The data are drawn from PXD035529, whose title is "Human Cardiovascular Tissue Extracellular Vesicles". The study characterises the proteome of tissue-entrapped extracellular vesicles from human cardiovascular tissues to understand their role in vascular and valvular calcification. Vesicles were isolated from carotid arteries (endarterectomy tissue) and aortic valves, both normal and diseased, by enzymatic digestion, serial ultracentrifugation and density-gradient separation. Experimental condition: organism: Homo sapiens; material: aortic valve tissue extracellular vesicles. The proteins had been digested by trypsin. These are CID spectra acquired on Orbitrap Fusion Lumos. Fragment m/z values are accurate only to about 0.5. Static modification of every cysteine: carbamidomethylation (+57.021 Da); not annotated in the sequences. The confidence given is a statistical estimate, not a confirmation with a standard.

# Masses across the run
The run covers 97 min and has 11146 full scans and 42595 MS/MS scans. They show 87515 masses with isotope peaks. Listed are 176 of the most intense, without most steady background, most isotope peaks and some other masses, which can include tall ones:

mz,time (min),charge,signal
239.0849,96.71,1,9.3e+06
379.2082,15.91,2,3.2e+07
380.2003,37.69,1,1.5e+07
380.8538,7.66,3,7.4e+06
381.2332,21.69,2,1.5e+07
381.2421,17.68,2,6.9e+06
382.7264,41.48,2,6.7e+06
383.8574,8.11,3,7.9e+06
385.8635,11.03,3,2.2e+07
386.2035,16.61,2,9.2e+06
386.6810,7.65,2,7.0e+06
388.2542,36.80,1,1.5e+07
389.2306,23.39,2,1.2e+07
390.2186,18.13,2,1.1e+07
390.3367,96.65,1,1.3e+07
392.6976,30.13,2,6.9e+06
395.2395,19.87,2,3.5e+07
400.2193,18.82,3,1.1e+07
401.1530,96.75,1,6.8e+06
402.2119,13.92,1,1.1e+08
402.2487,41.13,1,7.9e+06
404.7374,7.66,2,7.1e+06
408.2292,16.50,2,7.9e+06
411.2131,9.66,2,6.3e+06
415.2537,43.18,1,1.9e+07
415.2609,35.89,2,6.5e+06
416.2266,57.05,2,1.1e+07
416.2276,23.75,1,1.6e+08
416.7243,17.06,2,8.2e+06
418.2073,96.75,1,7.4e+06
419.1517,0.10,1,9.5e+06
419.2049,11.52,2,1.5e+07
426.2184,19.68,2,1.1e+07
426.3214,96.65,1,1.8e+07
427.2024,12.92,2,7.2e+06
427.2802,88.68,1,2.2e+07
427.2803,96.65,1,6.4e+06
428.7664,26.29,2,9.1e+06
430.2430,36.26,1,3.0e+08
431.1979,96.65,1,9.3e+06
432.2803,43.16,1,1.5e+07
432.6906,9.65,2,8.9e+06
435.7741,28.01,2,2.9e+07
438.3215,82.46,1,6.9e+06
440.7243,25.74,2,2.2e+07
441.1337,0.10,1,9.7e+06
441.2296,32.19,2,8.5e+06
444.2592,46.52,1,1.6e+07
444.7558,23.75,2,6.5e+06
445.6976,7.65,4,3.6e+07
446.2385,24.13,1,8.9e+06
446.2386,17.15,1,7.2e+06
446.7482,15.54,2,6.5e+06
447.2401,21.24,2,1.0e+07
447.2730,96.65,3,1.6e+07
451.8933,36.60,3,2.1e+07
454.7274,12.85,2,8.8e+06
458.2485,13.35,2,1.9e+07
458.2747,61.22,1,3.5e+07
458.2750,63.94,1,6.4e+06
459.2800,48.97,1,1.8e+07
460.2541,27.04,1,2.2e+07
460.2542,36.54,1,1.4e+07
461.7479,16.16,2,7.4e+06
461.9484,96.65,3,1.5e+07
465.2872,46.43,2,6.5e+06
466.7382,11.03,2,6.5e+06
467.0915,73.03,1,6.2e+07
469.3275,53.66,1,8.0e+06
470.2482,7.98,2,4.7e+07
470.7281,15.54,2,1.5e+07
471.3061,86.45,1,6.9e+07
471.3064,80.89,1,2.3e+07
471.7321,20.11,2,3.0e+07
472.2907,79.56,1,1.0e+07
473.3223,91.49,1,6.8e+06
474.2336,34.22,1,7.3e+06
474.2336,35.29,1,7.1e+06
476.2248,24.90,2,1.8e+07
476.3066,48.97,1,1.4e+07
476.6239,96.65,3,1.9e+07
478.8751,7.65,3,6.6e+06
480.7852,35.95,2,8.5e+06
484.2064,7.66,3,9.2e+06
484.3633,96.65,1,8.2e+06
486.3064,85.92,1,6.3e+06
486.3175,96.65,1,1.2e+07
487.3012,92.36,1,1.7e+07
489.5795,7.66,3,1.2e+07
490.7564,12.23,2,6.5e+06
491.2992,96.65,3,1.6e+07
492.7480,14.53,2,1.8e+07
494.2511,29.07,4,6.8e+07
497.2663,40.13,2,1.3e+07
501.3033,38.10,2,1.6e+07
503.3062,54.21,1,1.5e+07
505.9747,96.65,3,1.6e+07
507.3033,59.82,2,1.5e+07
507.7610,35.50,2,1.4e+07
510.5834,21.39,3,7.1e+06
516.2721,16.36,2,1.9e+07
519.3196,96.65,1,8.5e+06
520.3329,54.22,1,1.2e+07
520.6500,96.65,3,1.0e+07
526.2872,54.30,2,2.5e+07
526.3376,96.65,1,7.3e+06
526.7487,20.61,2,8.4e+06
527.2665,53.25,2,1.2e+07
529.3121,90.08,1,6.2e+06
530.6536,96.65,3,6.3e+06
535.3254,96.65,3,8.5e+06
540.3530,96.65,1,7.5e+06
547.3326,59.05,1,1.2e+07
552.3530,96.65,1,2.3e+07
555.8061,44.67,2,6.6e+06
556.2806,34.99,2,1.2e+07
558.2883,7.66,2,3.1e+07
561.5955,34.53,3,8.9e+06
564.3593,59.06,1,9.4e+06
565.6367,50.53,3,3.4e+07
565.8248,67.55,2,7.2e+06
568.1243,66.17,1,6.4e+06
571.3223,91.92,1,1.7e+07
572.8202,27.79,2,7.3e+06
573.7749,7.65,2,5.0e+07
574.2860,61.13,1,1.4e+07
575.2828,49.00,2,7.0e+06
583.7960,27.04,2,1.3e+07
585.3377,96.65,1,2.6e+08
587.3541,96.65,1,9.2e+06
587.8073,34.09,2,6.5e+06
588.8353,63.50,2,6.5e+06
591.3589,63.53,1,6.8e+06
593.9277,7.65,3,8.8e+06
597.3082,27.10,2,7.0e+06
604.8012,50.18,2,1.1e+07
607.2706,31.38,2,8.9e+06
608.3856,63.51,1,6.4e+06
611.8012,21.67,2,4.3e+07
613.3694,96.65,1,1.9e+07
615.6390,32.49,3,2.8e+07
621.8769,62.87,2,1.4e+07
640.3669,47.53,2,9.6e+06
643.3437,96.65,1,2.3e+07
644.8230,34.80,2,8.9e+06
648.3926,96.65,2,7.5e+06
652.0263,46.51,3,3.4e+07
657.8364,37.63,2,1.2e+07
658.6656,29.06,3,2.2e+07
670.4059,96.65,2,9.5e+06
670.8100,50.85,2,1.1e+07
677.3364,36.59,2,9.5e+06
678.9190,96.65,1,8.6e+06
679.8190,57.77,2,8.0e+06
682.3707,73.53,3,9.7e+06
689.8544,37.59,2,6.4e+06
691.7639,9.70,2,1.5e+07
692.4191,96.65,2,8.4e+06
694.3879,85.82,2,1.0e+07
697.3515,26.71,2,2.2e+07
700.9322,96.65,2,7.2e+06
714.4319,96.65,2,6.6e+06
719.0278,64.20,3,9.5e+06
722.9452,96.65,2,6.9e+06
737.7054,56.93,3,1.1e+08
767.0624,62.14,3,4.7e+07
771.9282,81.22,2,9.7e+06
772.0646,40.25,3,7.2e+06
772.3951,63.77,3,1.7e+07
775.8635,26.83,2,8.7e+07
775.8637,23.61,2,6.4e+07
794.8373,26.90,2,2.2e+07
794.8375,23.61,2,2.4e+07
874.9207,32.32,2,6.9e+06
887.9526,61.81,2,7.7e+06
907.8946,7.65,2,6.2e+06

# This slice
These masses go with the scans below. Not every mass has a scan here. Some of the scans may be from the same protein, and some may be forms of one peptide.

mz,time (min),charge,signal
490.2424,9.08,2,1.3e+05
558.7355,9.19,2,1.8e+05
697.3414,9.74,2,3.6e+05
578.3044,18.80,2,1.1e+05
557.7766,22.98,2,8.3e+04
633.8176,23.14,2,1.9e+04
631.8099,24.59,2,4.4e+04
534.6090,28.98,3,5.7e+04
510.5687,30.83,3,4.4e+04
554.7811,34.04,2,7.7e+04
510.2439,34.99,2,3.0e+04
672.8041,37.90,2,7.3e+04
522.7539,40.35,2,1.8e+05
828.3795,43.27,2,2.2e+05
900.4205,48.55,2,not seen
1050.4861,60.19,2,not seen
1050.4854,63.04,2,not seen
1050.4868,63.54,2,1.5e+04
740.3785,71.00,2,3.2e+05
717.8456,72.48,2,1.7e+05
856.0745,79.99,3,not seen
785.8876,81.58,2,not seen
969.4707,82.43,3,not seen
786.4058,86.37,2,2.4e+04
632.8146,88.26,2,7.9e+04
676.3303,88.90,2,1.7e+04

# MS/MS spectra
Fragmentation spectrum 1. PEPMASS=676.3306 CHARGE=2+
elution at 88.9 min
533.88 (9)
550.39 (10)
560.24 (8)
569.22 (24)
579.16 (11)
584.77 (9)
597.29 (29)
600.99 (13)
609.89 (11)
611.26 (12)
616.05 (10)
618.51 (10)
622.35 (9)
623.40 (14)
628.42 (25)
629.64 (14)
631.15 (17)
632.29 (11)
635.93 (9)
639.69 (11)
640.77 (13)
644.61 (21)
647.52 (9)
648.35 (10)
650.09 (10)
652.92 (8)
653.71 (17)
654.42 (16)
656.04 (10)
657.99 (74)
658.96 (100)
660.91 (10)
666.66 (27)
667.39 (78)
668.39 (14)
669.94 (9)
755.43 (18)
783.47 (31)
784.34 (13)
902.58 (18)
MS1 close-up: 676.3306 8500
Top hit: EVVLQWFTENS
Estimated confidence: speculative
Protein: Aminopeptidase N (ANPEP, P15144), if the peptide is right
Matched peaks:
y5 597.29
y6 783.47
b5 569.22
b6 755.43
b7 902.58
precursor-H2O++ 667.39
y6 isotope 784.34

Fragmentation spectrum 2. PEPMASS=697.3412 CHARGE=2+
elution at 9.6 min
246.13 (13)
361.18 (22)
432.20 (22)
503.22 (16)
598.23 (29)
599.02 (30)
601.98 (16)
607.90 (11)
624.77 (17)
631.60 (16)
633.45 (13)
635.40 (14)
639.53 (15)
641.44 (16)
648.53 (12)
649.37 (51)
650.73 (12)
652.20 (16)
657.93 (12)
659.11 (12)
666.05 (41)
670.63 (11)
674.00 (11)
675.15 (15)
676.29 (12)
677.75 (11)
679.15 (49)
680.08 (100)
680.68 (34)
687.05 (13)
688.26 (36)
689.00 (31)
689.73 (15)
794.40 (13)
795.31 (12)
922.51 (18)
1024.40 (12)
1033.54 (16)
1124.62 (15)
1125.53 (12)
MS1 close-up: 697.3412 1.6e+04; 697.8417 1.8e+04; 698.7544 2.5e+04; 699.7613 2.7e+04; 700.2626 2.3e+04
Top hit: VVATTQM[Dioxidation]QAADAR
Estimated confidence: good
Protein: Aminopeptidase N (ANPEP, P15144)
Matched peaks:
y2 246.13
y3 361.18
y4 432.20
y5 503.22
y6 631.60
y7 794.40
y8 922.51
y10 1124.62
y11++ 598.23
b10 1033.54
precursor-H2O++ 688.26
y10 isotope 1125.53

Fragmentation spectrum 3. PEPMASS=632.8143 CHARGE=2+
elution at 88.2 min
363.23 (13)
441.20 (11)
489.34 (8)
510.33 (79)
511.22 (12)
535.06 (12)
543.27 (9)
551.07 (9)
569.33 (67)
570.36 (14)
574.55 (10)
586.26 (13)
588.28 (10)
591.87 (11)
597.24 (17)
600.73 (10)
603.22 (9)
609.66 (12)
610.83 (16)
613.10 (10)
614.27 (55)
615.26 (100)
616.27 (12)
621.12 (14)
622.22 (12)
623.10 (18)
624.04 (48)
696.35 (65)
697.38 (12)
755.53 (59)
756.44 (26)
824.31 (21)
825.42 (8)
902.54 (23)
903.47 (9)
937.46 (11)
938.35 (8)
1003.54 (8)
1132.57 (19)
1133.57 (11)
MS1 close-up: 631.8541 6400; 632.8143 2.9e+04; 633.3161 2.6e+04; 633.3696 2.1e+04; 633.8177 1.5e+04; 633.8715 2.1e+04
Top hit: EVVLQWFTEN
Estimated confidence: firm
Protein: Aminopeptidase N (ANPEP, P15144)
Matched peaks:
y3 363.23
y4 510.33
y5 696.35
y6 824.31
y7 937.46
b4 441.20
b5 569.33
b6 755.53
b7 902.54
b8 1003.54
b9 1132.57
precursor-H2O++ 624.04
y4 isotope 511.22
b5 isotope 570.36
y5 isotope 697.38
b6 isotope 756.44
y6 isotope 825.42
b7 isotope 903.47
y7 isotope 938.35
b9 isotope 1133.57

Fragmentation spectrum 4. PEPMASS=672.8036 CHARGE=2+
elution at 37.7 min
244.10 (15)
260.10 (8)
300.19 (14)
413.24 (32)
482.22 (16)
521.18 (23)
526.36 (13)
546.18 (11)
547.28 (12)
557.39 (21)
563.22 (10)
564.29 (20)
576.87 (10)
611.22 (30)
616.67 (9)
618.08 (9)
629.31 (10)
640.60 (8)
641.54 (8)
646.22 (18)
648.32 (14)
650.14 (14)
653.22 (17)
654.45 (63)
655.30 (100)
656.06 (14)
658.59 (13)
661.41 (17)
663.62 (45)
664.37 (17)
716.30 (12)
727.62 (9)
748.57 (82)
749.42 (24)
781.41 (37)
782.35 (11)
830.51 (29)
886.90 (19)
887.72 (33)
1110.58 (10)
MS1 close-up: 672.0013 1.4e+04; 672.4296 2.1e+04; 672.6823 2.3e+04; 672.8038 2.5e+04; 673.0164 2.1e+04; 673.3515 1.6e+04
Top hit: AM[Dioxidation]DTLGIEYGDK
Estimated confidence: tentative
Protein: Guanine nucleotide-binding protein G(o) subunit alpha (GNAO1, P09471), if the peptide is right
Matched peaks:
y4 482.22
y5 611.22
y7 781.41
y10 1110.58
b5 564.29
y2-H2O 244.10
b5-H2O 546.18
b7-H2O 716.30
precursor-H2O++ 663.62
y7 isotope 782.35

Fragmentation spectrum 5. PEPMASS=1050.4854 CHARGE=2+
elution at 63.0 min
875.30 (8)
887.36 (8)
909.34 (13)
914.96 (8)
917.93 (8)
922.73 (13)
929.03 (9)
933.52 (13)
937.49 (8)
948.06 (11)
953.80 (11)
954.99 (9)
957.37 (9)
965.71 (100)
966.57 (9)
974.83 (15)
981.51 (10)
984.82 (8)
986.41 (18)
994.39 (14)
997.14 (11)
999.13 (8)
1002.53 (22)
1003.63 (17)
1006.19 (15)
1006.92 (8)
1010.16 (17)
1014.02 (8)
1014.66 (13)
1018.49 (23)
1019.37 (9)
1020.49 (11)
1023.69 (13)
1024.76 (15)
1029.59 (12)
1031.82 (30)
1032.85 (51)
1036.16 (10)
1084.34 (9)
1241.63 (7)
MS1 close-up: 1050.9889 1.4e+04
Top hit: unassigned

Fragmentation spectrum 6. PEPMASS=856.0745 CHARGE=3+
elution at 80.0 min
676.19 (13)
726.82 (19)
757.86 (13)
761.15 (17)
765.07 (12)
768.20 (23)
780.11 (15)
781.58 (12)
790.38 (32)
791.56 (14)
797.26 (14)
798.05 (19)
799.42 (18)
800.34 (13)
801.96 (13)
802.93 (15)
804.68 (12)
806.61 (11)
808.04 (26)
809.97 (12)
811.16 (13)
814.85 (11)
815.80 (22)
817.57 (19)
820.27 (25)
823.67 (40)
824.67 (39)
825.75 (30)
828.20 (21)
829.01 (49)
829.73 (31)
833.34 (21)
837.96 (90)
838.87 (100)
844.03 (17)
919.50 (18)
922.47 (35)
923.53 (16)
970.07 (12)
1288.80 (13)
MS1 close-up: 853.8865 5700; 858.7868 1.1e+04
Top hit: PLPSPDTDVPLSSVEIENPETSDQ
Estimated confidence: tentative
Protein: Glycophorin-A (GYPA, P02724), if the peptide is right
Matched peaks:
y6 676.19
y7 790.38
y8 919.50
b8 823.67
b9 922.47
b15++ 768.20
y7 isotope 791.56
b9 isotope 923.53

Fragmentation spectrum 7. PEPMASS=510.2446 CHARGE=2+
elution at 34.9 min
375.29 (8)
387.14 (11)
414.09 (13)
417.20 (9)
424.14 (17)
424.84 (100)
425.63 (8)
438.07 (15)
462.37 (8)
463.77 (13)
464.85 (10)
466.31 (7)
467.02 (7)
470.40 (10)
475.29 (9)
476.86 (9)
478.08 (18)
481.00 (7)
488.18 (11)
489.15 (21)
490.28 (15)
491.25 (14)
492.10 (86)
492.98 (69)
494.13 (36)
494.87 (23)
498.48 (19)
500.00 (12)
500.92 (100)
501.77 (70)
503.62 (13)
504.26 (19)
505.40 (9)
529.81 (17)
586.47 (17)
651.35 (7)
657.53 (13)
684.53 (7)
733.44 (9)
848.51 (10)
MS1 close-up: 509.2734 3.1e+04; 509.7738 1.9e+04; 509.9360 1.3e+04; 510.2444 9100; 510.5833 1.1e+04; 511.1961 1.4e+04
Top hit: [Gln->pyro-Glu]-QQFEETVR
Estimated confidence: good
Protein: Golgin subfamily A member 7 (GOLGA7, Q7Z5G4)
Matched peaks:
y3 375.29
y4 504.26
b3 387.14
precursor-H2O++ 500.92

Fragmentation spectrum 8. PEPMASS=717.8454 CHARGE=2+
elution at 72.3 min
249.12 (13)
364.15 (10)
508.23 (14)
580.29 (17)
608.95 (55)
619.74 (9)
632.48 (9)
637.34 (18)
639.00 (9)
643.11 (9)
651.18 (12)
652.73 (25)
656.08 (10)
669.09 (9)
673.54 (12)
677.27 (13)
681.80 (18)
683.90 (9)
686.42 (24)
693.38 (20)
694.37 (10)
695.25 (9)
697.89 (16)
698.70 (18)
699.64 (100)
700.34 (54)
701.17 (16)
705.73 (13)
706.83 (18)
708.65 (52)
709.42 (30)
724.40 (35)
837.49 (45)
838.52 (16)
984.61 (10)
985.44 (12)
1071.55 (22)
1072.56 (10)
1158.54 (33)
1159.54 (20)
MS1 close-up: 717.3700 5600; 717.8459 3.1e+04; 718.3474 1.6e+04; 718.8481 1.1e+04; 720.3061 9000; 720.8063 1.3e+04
Top hit: M[Dioxidation]LSSFLSEDVFK
Estimated confidence: good
Protein: Aminopeptidase N (ANPEP, P15144)
Matched peaks:
y4 508.23
y5 637.34
y6 724.40
y7 837.49
y8 984.61
y9 1071.55
y10 1158.54
b3 364.15
b5-H2O 580.29
b6-H2O 693.38
a2 249.12
precursor-H2O++ 708.65
b6-H2O isotope 694.37
y7 isotope 838.52
y9 isotope 1072.56
y10 isotope 1159.54

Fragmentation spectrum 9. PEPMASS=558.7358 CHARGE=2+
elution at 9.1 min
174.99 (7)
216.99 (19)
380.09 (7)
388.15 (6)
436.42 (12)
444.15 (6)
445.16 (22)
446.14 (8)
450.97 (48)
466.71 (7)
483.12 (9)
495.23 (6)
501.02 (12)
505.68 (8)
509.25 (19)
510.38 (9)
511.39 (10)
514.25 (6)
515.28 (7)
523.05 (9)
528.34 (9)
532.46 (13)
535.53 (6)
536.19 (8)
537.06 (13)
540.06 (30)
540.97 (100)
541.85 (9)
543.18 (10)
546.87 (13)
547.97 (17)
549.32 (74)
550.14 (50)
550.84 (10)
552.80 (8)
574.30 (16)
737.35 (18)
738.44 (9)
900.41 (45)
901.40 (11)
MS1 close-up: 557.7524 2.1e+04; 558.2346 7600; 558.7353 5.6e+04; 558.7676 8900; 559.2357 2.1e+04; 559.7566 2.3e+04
Top hit: SEYM[Dioxidation]EGNVR
Estimated confidence: good
Protein: Aminopeptidase N (ANPEP, P15144)
Matched peaks:
y1 174.99
y3 388.15
y4 445.16
y5 574.30
y6 737.35
y7 900.41
y7++ 450.97
b2 216.99
b3 380.09
b4 543.18
precursor-H2O++ 549.32
y4 isotope 446.14
y6 isotope 738.44
y7 isotope 901.40

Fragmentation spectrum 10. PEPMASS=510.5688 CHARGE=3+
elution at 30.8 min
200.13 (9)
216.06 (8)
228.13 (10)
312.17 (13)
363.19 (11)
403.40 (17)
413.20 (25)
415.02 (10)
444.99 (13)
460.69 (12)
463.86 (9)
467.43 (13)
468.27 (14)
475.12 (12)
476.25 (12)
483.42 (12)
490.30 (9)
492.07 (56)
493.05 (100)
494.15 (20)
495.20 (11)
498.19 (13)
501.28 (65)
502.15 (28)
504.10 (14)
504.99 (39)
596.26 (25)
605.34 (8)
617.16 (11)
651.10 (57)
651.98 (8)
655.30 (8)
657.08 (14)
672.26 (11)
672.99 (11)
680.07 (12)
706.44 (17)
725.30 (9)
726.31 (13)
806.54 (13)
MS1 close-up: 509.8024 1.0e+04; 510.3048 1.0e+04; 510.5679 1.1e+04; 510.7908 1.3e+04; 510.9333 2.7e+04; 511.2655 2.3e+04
Top hit: SRLGDLYEEEM[Dioxidation]R
Estimated confidence: tentative
Protein: Vimentin (VIM, P08670), if the peptide is right
Matched peaks:
y4 596.26
y5 725.30
y5++ 363.19
y6++ 444.99
y7++ 501.28
b7++ 403.40
a2 216.06
precursor-H2O+++ 504.99

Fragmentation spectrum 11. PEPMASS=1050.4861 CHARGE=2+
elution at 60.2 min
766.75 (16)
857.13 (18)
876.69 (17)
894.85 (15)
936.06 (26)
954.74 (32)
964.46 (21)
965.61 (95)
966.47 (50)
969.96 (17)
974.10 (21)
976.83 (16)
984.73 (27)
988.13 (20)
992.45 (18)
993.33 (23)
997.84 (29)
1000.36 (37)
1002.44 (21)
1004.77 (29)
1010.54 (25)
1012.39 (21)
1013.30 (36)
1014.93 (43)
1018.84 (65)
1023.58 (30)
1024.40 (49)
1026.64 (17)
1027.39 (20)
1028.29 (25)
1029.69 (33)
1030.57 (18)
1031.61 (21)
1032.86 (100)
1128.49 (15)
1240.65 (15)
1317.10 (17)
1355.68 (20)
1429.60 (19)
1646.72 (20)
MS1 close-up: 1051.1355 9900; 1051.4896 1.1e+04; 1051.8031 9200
Top hit: VAPADGFSDLAM[Dioxidation]QVM[Oxidation]TSPSK
Estimated confidence: speculative
Protein: Golgi apparatus protein 1 (GLG1, Q92896), if the peptide is right
Matched peaks:
y11 1240.65
y12 1355.68
y15 1646.72
y18++ 965.61
b11-H2O 1026.64

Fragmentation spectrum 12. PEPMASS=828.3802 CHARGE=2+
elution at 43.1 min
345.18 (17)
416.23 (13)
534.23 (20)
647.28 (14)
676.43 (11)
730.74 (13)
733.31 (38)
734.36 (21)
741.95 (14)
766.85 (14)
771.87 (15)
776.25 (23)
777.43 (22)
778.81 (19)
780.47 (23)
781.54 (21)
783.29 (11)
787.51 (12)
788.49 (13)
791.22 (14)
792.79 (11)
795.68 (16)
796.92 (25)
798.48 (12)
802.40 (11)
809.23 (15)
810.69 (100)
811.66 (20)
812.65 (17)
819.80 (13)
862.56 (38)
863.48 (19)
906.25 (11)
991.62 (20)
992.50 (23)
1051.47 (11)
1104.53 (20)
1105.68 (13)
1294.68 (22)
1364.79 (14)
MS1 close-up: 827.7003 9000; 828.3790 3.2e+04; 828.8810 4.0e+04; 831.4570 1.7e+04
Top hit: EM[Dioxidation]SGDLEEGM[Oxidation]LAVVK
Estimated confidence: good
Protein: Annexin A11 (ANXA11, P50995)
Matched peaks:
y3 345.18
y4 416.23
y6 676.43
y7 733.31
y8 862.56
y9 991.62
y10 1104.53
b5-H2O 534.23
b6-H2O 647.28
b7-H2O 776.25
y7 isotope 734.36
y8 isotope 863.48
y10 isotope 1105.68

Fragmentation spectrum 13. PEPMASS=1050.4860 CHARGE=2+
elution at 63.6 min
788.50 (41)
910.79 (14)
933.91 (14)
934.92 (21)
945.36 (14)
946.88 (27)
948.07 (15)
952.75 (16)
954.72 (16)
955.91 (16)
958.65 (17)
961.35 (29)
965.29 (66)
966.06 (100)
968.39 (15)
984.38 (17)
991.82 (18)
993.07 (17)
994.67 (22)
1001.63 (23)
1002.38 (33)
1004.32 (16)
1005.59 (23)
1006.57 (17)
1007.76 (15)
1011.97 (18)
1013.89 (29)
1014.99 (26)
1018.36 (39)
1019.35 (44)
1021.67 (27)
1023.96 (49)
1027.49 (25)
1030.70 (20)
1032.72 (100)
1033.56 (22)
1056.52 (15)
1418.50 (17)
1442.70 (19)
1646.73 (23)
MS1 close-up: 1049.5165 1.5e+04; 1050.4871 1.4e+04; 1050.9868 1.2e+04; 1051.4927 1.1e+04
Top hit: VAPADGFSDLAM[Oxidation]QVM[Dioxidation]TSPSK
Estimated confidence: speculative
Protein: Golgi apparatus protein 1 (GLG1, Q92896), if the peptide is right
Matched peaks:
y9 1056.52
y13 1442.70
y15 1646.73
y18++ 965.29
b14 1418.50

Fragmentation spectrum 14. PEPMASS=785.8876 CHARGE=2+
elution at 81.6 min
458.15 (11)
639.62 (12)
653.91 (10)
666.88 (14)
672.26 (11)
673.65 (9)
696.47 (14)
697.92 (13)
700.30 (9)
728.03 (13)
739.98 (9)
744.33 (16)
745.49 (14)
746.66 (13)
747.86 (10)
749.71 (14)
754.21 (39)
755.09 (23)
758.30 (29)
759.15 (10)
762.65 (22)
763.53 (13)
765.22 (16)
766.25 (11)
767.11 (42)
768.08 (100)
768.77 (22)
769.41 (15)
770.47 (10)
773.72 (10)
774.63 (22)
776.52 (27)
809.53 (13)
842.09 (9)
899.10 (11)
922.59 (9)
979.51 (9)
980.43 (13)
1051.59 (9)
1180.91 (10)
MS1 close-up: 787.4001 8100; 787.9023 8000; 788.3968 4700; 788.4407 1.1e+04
Top hit: DM[Dioxidation]LEAGILDTYLGK
Estimated confidence: speculative
Protein: T-complex protein 1 subunit theta (CCT8, P50990), if the peptide is right
Matched peaks:
y6 696.47
y7 809.53
y8 922.59
y9 979.51
b7-H2O 744.33

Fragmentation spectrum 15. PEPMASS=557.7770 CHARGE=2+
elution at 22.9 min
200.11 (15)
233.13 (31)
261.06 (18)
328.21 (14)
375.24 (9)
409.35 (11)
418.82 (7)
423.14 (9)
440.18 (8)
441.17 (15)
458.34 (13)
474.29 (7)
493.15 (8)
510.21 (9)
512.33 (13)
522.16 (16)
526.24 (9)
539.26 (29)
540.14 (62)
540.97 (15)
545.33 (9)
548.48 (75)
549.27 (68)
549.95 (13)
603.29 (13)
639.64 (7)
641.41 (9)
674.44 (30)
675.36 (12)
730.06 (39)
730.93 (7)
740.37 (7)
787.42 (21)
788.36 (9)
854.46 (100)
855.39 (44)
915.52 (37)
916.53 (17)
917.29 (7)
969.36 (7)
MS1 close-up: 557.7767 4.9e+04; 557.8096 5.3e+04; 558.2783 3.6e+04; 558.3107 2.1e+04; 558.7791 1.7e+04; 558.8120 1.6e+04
Top hit: LFSQETVM[Dioxidation]K
Estimated confidence: good
Protein: Adipocyte plasma membrane-associated protein (APMAP, Q9HDC9)
Matched peaks:
y3 409.35
y4 510.21
y7 854.46
b2 261.06
y4-NH3 493.15
y7-H2O++ 418.82
b4-H2O 458.34
b7-H2O 787.42
a2 233.13
precursor-H2O++ 548.48
b7-H2O isotope 788.36
y7 isotope 855.39

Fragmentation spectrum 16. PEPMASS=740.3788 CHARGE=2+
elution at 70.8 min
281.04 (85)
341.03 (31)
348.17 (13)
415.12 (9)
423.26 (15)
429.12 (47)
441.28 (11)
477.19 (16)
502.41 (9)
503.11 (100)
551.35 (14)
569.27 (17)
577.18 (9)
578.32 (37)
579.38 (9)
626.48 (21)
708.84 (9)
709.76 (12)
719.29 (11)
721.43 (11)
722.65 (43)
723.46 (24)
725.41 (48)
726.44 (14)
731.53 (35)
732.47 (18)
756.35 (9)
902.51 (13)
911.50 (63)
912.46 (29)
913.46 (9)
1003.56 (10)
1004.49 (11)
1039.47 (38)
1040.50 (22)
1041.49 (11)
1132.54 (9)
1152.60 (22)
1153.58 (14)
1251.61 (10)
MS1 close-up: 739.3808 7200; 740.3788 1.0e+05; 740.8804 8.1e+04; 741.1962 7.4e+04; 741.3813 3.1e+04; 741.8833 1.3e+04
Relative to scan 3, the neutral mass is about 215.13 Da heavier. Shared peaks include that scan's b4, b5, b7, b8 and b9. Shifted by that mass: that scan's y3 to 578.32 (y5 here), y4 to 725.41 (y6 here), y5 to 911.50 (y7 here), y6 to 1039.47 (y8 here), y7 to 1152.60 (y9 here).
Top hit: EVVLQWFTENSK
Estimated confidence: firm
Protein: Aminopeptidase N (ANPEP, P15144)
Matched peaks:
y3 348.17
y4 477.19
y5 578.32
y6 725.41
y7 911.50
y8 1039.47
y9 1152.60
y10 1251.61
y10++ 626.48
b4 441.28
b5 569.27
b7 902.51
b8 1003.56
b9 1132.54
b4-H2O 423.26
b5-H2O 551.35
precursor-H2O++ 731.53
y5 isotope 579.38
y6 isotope 726.44
y7 isotope 912.46
y8 isotope 1040.50
y9 isotope 1153.58

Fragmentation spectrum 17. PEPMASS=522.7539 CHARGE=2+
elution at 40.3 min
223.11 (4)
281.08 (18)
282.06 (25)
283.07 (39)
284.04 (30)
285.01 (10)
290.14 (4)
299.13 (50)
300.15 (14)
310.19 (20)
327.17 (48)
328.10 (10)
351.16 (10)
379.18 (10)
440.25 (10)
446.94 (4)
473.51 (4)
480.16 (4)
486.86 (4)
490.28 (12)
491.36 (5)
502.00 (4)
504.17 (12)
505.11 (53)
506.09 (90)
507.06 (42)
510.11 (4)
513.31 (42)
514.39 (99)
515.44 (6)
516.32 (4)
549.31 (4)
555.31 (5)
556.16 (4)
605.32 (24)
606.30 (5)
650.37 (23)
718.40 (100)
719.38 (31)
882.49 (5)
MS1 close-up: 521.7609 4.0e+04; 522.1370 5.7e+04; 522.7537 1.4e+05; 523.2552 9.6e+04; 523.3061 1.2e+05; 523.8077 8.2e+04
Top hit: YYLDSLDR
Estimated confidence: good
Other contenders: YYLTDVDR - speculative
Protein: Guanine nucleotide-binding protein G(o) subunit alpha (GNAO1, P09471)
Matched peaks (best match):
y2 290.14
y4 490.28
y5 605.32
y6 718.40
b2 327.17
b3 440.25
b4 555.31
a2 299.13
precursor-H2O++ 513.31
y4 isotope 491.36
y5 isotope 606.30
y6 isotope 719.38

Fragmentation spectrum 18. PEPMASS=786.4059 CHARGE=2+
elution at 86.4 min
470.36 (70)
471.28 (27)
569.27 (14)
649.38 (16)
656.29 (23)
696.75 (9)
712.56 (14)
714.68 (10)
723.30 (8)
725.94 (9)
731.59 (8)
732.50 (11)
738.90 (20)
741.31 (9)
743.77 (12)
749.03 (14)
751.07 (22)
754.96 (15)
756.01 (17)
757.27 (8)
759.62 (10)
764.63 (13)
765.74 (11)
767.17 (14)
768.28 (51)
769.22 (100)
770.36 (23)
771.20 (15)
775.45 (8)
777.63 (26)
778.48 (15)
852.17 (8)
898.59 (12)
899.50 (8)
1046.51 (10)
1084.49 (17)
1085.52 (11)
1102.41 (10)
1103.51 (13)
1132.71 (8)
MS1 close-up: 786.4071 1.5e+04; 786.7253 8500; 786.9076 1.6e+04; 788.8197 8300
Top hit: M[Dioxidation]FESFIESVPLLK
Estimated confidence: tentative
Protein: cAMP-dependent protein kinase type II-alpha regulatory subunit (PRKAR2A, P13861), if the peptide is right
Matched peaks:
y4 470.36
y5 569.27
y8 898.59
y10 1132.71
b9 1102.41
b6-H2O 769.22
b9-H2O 1084.49
y6 or b5-H2O 656.29
precursor-H2O++ 777.63
y4 isotope 471.28
b6-H2O isotope 770.36
y8 isotope 899.50
b9-H2O isotope 1085.52

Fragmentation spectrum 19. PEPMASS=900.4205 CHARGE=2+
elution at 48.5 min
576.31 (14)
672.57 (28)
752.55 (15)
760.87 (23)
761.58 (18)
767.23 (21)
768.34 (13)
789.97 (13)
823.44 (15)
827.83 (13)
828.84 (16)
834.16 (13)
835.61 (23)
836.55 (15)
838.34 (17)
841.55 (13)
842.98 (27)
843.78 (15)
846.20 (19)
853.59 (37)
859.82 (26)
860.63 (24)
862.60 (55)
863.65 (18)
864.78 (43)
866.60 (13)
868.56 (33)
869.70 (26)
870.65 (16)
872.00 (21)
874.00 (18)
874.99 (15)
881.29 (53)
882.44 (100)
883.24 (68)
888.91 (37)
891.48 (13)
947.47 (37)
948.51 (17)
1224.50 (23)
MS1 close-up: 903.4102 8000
Top hit: SM[Oxidation]LEVNYPM[Dioxidation]ENGIVR
Estimated confidence: speculative
Protein: Actin-related protein 2 (ACTR2, P61160), if the peptide is right
Matched peaks:
y8 947.47
b5 576.31
b7 853.59
y10 or b10-H2O 1224.50
precursor-H2O++ 891.48
y8 isotope 948.51

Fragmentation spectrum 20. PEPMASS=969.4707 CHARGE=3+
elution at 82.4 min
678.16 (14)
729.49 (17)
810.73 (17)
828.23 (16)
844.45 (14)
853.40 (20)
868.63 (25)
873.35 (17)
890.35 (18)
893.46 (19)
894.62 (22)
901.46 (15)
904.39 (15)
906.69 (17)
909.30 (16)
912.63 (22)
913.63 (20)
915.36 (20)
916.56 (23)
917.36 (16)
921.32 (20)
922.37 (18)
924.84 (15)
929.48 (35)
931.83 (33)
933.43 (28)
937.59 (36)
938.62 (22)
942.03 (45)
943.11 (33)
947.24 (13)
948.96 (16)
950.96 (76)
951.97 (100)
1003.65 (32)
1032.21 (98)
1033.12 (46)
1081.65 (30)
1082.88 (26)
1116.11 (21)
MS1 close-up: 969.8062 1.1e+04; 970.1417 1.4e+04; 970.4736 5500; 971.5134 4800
Top hit: LFENQLVGPESIAHIGDVM[Dioxidation]FTGTADGR
Estimated confidence: speculative
Protein: Adipocyte plasma membrane-associated protein (APMAP, Q9HDC9), if the peptide is right
Matched peaks:
y17++ 890.35
y19++ 1003.65
y20++ 1032.21
y21++ 1081.65
y26+++ 931.83
b7 844.45
b8 901.46
b16++ 853.40

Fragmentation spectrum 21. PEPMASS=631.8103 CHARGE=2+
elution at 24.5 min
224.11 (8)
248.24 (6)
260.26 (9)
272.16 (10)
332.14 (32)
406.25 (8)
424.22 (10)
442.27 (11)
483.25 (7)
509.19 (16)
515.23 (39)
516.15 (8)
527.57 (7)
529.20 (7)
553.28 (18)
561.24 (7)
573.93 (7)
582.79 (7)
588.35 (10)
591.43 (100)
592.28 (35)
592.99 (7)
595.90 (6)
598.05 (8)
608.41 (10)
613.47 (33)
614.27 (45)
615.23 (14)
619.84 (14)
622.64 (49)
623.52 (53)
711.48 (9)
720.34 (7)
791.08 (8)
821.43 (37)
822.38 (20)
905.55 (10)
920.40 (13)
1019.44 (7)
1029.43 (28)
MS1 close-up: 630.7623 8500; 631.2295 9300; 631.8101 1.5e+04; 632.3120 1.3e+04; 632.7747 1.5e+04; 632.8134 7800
Top hit: GPSTVTDLEDTK
Estimated confidence: good
Protein: AP-2 complex subunit alpha-2 (AP2A2, O94973)
Matched peaks:
y2 248.24
y6 720.34
y7 821.43
y8 920.40
b5 442.27
y5-NH3 588.35
b3-H2O 224.11
b5-H2O 424.22
precursor-H2O++ 622.64
y7 isotope 822.38

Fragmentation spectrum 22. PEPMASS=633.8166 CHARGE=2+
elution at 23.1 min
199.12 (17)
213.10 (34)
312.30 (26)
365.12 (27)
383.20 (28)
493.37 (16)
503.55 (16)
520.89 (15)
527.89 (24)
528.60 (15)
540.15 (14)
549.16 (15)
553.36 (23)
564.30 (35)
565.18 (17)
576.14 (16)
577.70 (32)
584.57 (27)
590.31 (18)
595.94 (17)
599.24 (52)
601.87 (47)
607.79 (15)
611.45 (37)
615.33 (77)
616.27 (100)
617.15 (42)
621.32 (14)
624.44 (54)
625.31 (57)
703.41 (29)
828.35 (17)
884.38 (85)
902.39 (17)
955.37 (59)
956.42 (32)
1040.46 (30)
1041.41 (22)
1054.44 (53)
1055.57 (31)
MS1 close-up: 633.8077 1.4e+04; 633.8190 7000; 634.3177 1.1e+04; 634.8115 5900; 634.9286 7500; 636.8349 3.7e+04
Top hit: VLVAGDTM[Dioxidation]DSVK
Estimated confidence: speculative
Protein: AP-2 complex subunit alpha-2 (AP2A2, O94973), if the peptide is right
Matched peaks:
y8 884.38
y9 955.37
y10 1054.44
y10++ 527.89
y11++ 584.57
b2 213.10
b3 312.30
b4 383.20
b4-H2O 365.12
precursor-H2O++ 624.44
y9 isotope 956.42
y10 isotope 1055.57

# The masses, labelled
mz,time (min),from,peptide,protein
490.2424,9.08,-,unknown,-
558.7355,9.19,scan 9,SEYM[Dioxidation]EGNVR,ANPEP
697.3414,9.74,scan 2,VVATTQM[Dioxidation]QAADAR,ANPEP
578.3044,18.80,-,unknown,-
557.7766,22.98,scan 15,LFSQETVM[Dioxidation]K,APMAP
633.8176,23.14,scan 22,VLVAGDTM[Dioxidation]DSVK (only a guess),"AP2A2, if the peptide is right"
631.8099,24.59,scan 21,GPSTVTDLEDTK,AP2A2
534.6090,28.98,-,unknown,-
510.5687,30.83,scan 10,SRLGDLYEEEM[Dioxidation]R (only a guess),"VIM, if the peptide is right"
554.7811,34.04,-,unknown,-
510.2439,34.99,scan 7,[Gln->pyro-Glu]-QQFEETVR,GOLGA7
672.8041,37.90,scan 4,AM[Dioxidation]DTLGIEYGDK (only a guess),"GNAO1, if the peptide is right"
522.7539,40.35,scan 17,YYLDSLDR,GNAO1
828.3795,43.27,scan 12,EM[Dioxidation]SGDLEEGM[Oxidation]LAVVK,ANXA11
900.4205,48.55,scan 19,SM[Oxidation]LEVNYPM[Dioxidation]ENGIVR (only a guess),"ACTR2, if the peptide is right"
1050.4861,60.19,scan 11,VAPADGFSDLAM[Dioxidation]QVM[Oxidation]TSPSK (only a guess),"GLG1, if the peptide is right"
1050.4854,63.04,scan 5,unknown,-
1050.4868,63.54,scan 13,VAPADGFSDLAM[Oxidation]QVM[Dioxidation]TSPSK (only a guess),"GLG1, if the peptide is right"
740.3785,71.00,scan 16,EVVLQWFTENSK,ANPEP
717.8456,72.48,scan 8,M[Dioxidation]LSSFLSEDVFK,ANPEP
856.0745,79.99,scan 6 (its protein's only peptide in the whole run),PLPSPDTDVPLSSVEIENPETSDQ (uncertain),"GYPA, if the peptide is right (rests on one peptide)"
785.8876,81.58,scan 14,DM[Dioxidation]LEAGILDTYLGK (only a guess),"CCT8, if the peptide is right"
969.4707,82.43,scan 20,LFENQLVGPESIAHIGDVM[Dioxidation]FTGTADGR (only a guess),"APMAP, if the peptide is right"
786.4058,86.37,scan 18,M[Dioxidation]FESFIESVPLLK (only a guess),"PRKAR2A, if the peptide is right"
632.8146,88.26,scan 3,EVVLQWFTEN,ANPEP
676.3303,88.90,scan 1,EVVLQWFTENS (only a guess),"ANPEP, if the peptide is right"

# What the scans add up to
- Scans 2, 3, 8, 9 and 16: 5 peptides of Aminopeptidase N (ANPEP, P15144). These scans cover residues 196-204, 206-218, 486-497 and 956-967 of its 967 residues. Scan 1 may belong here too.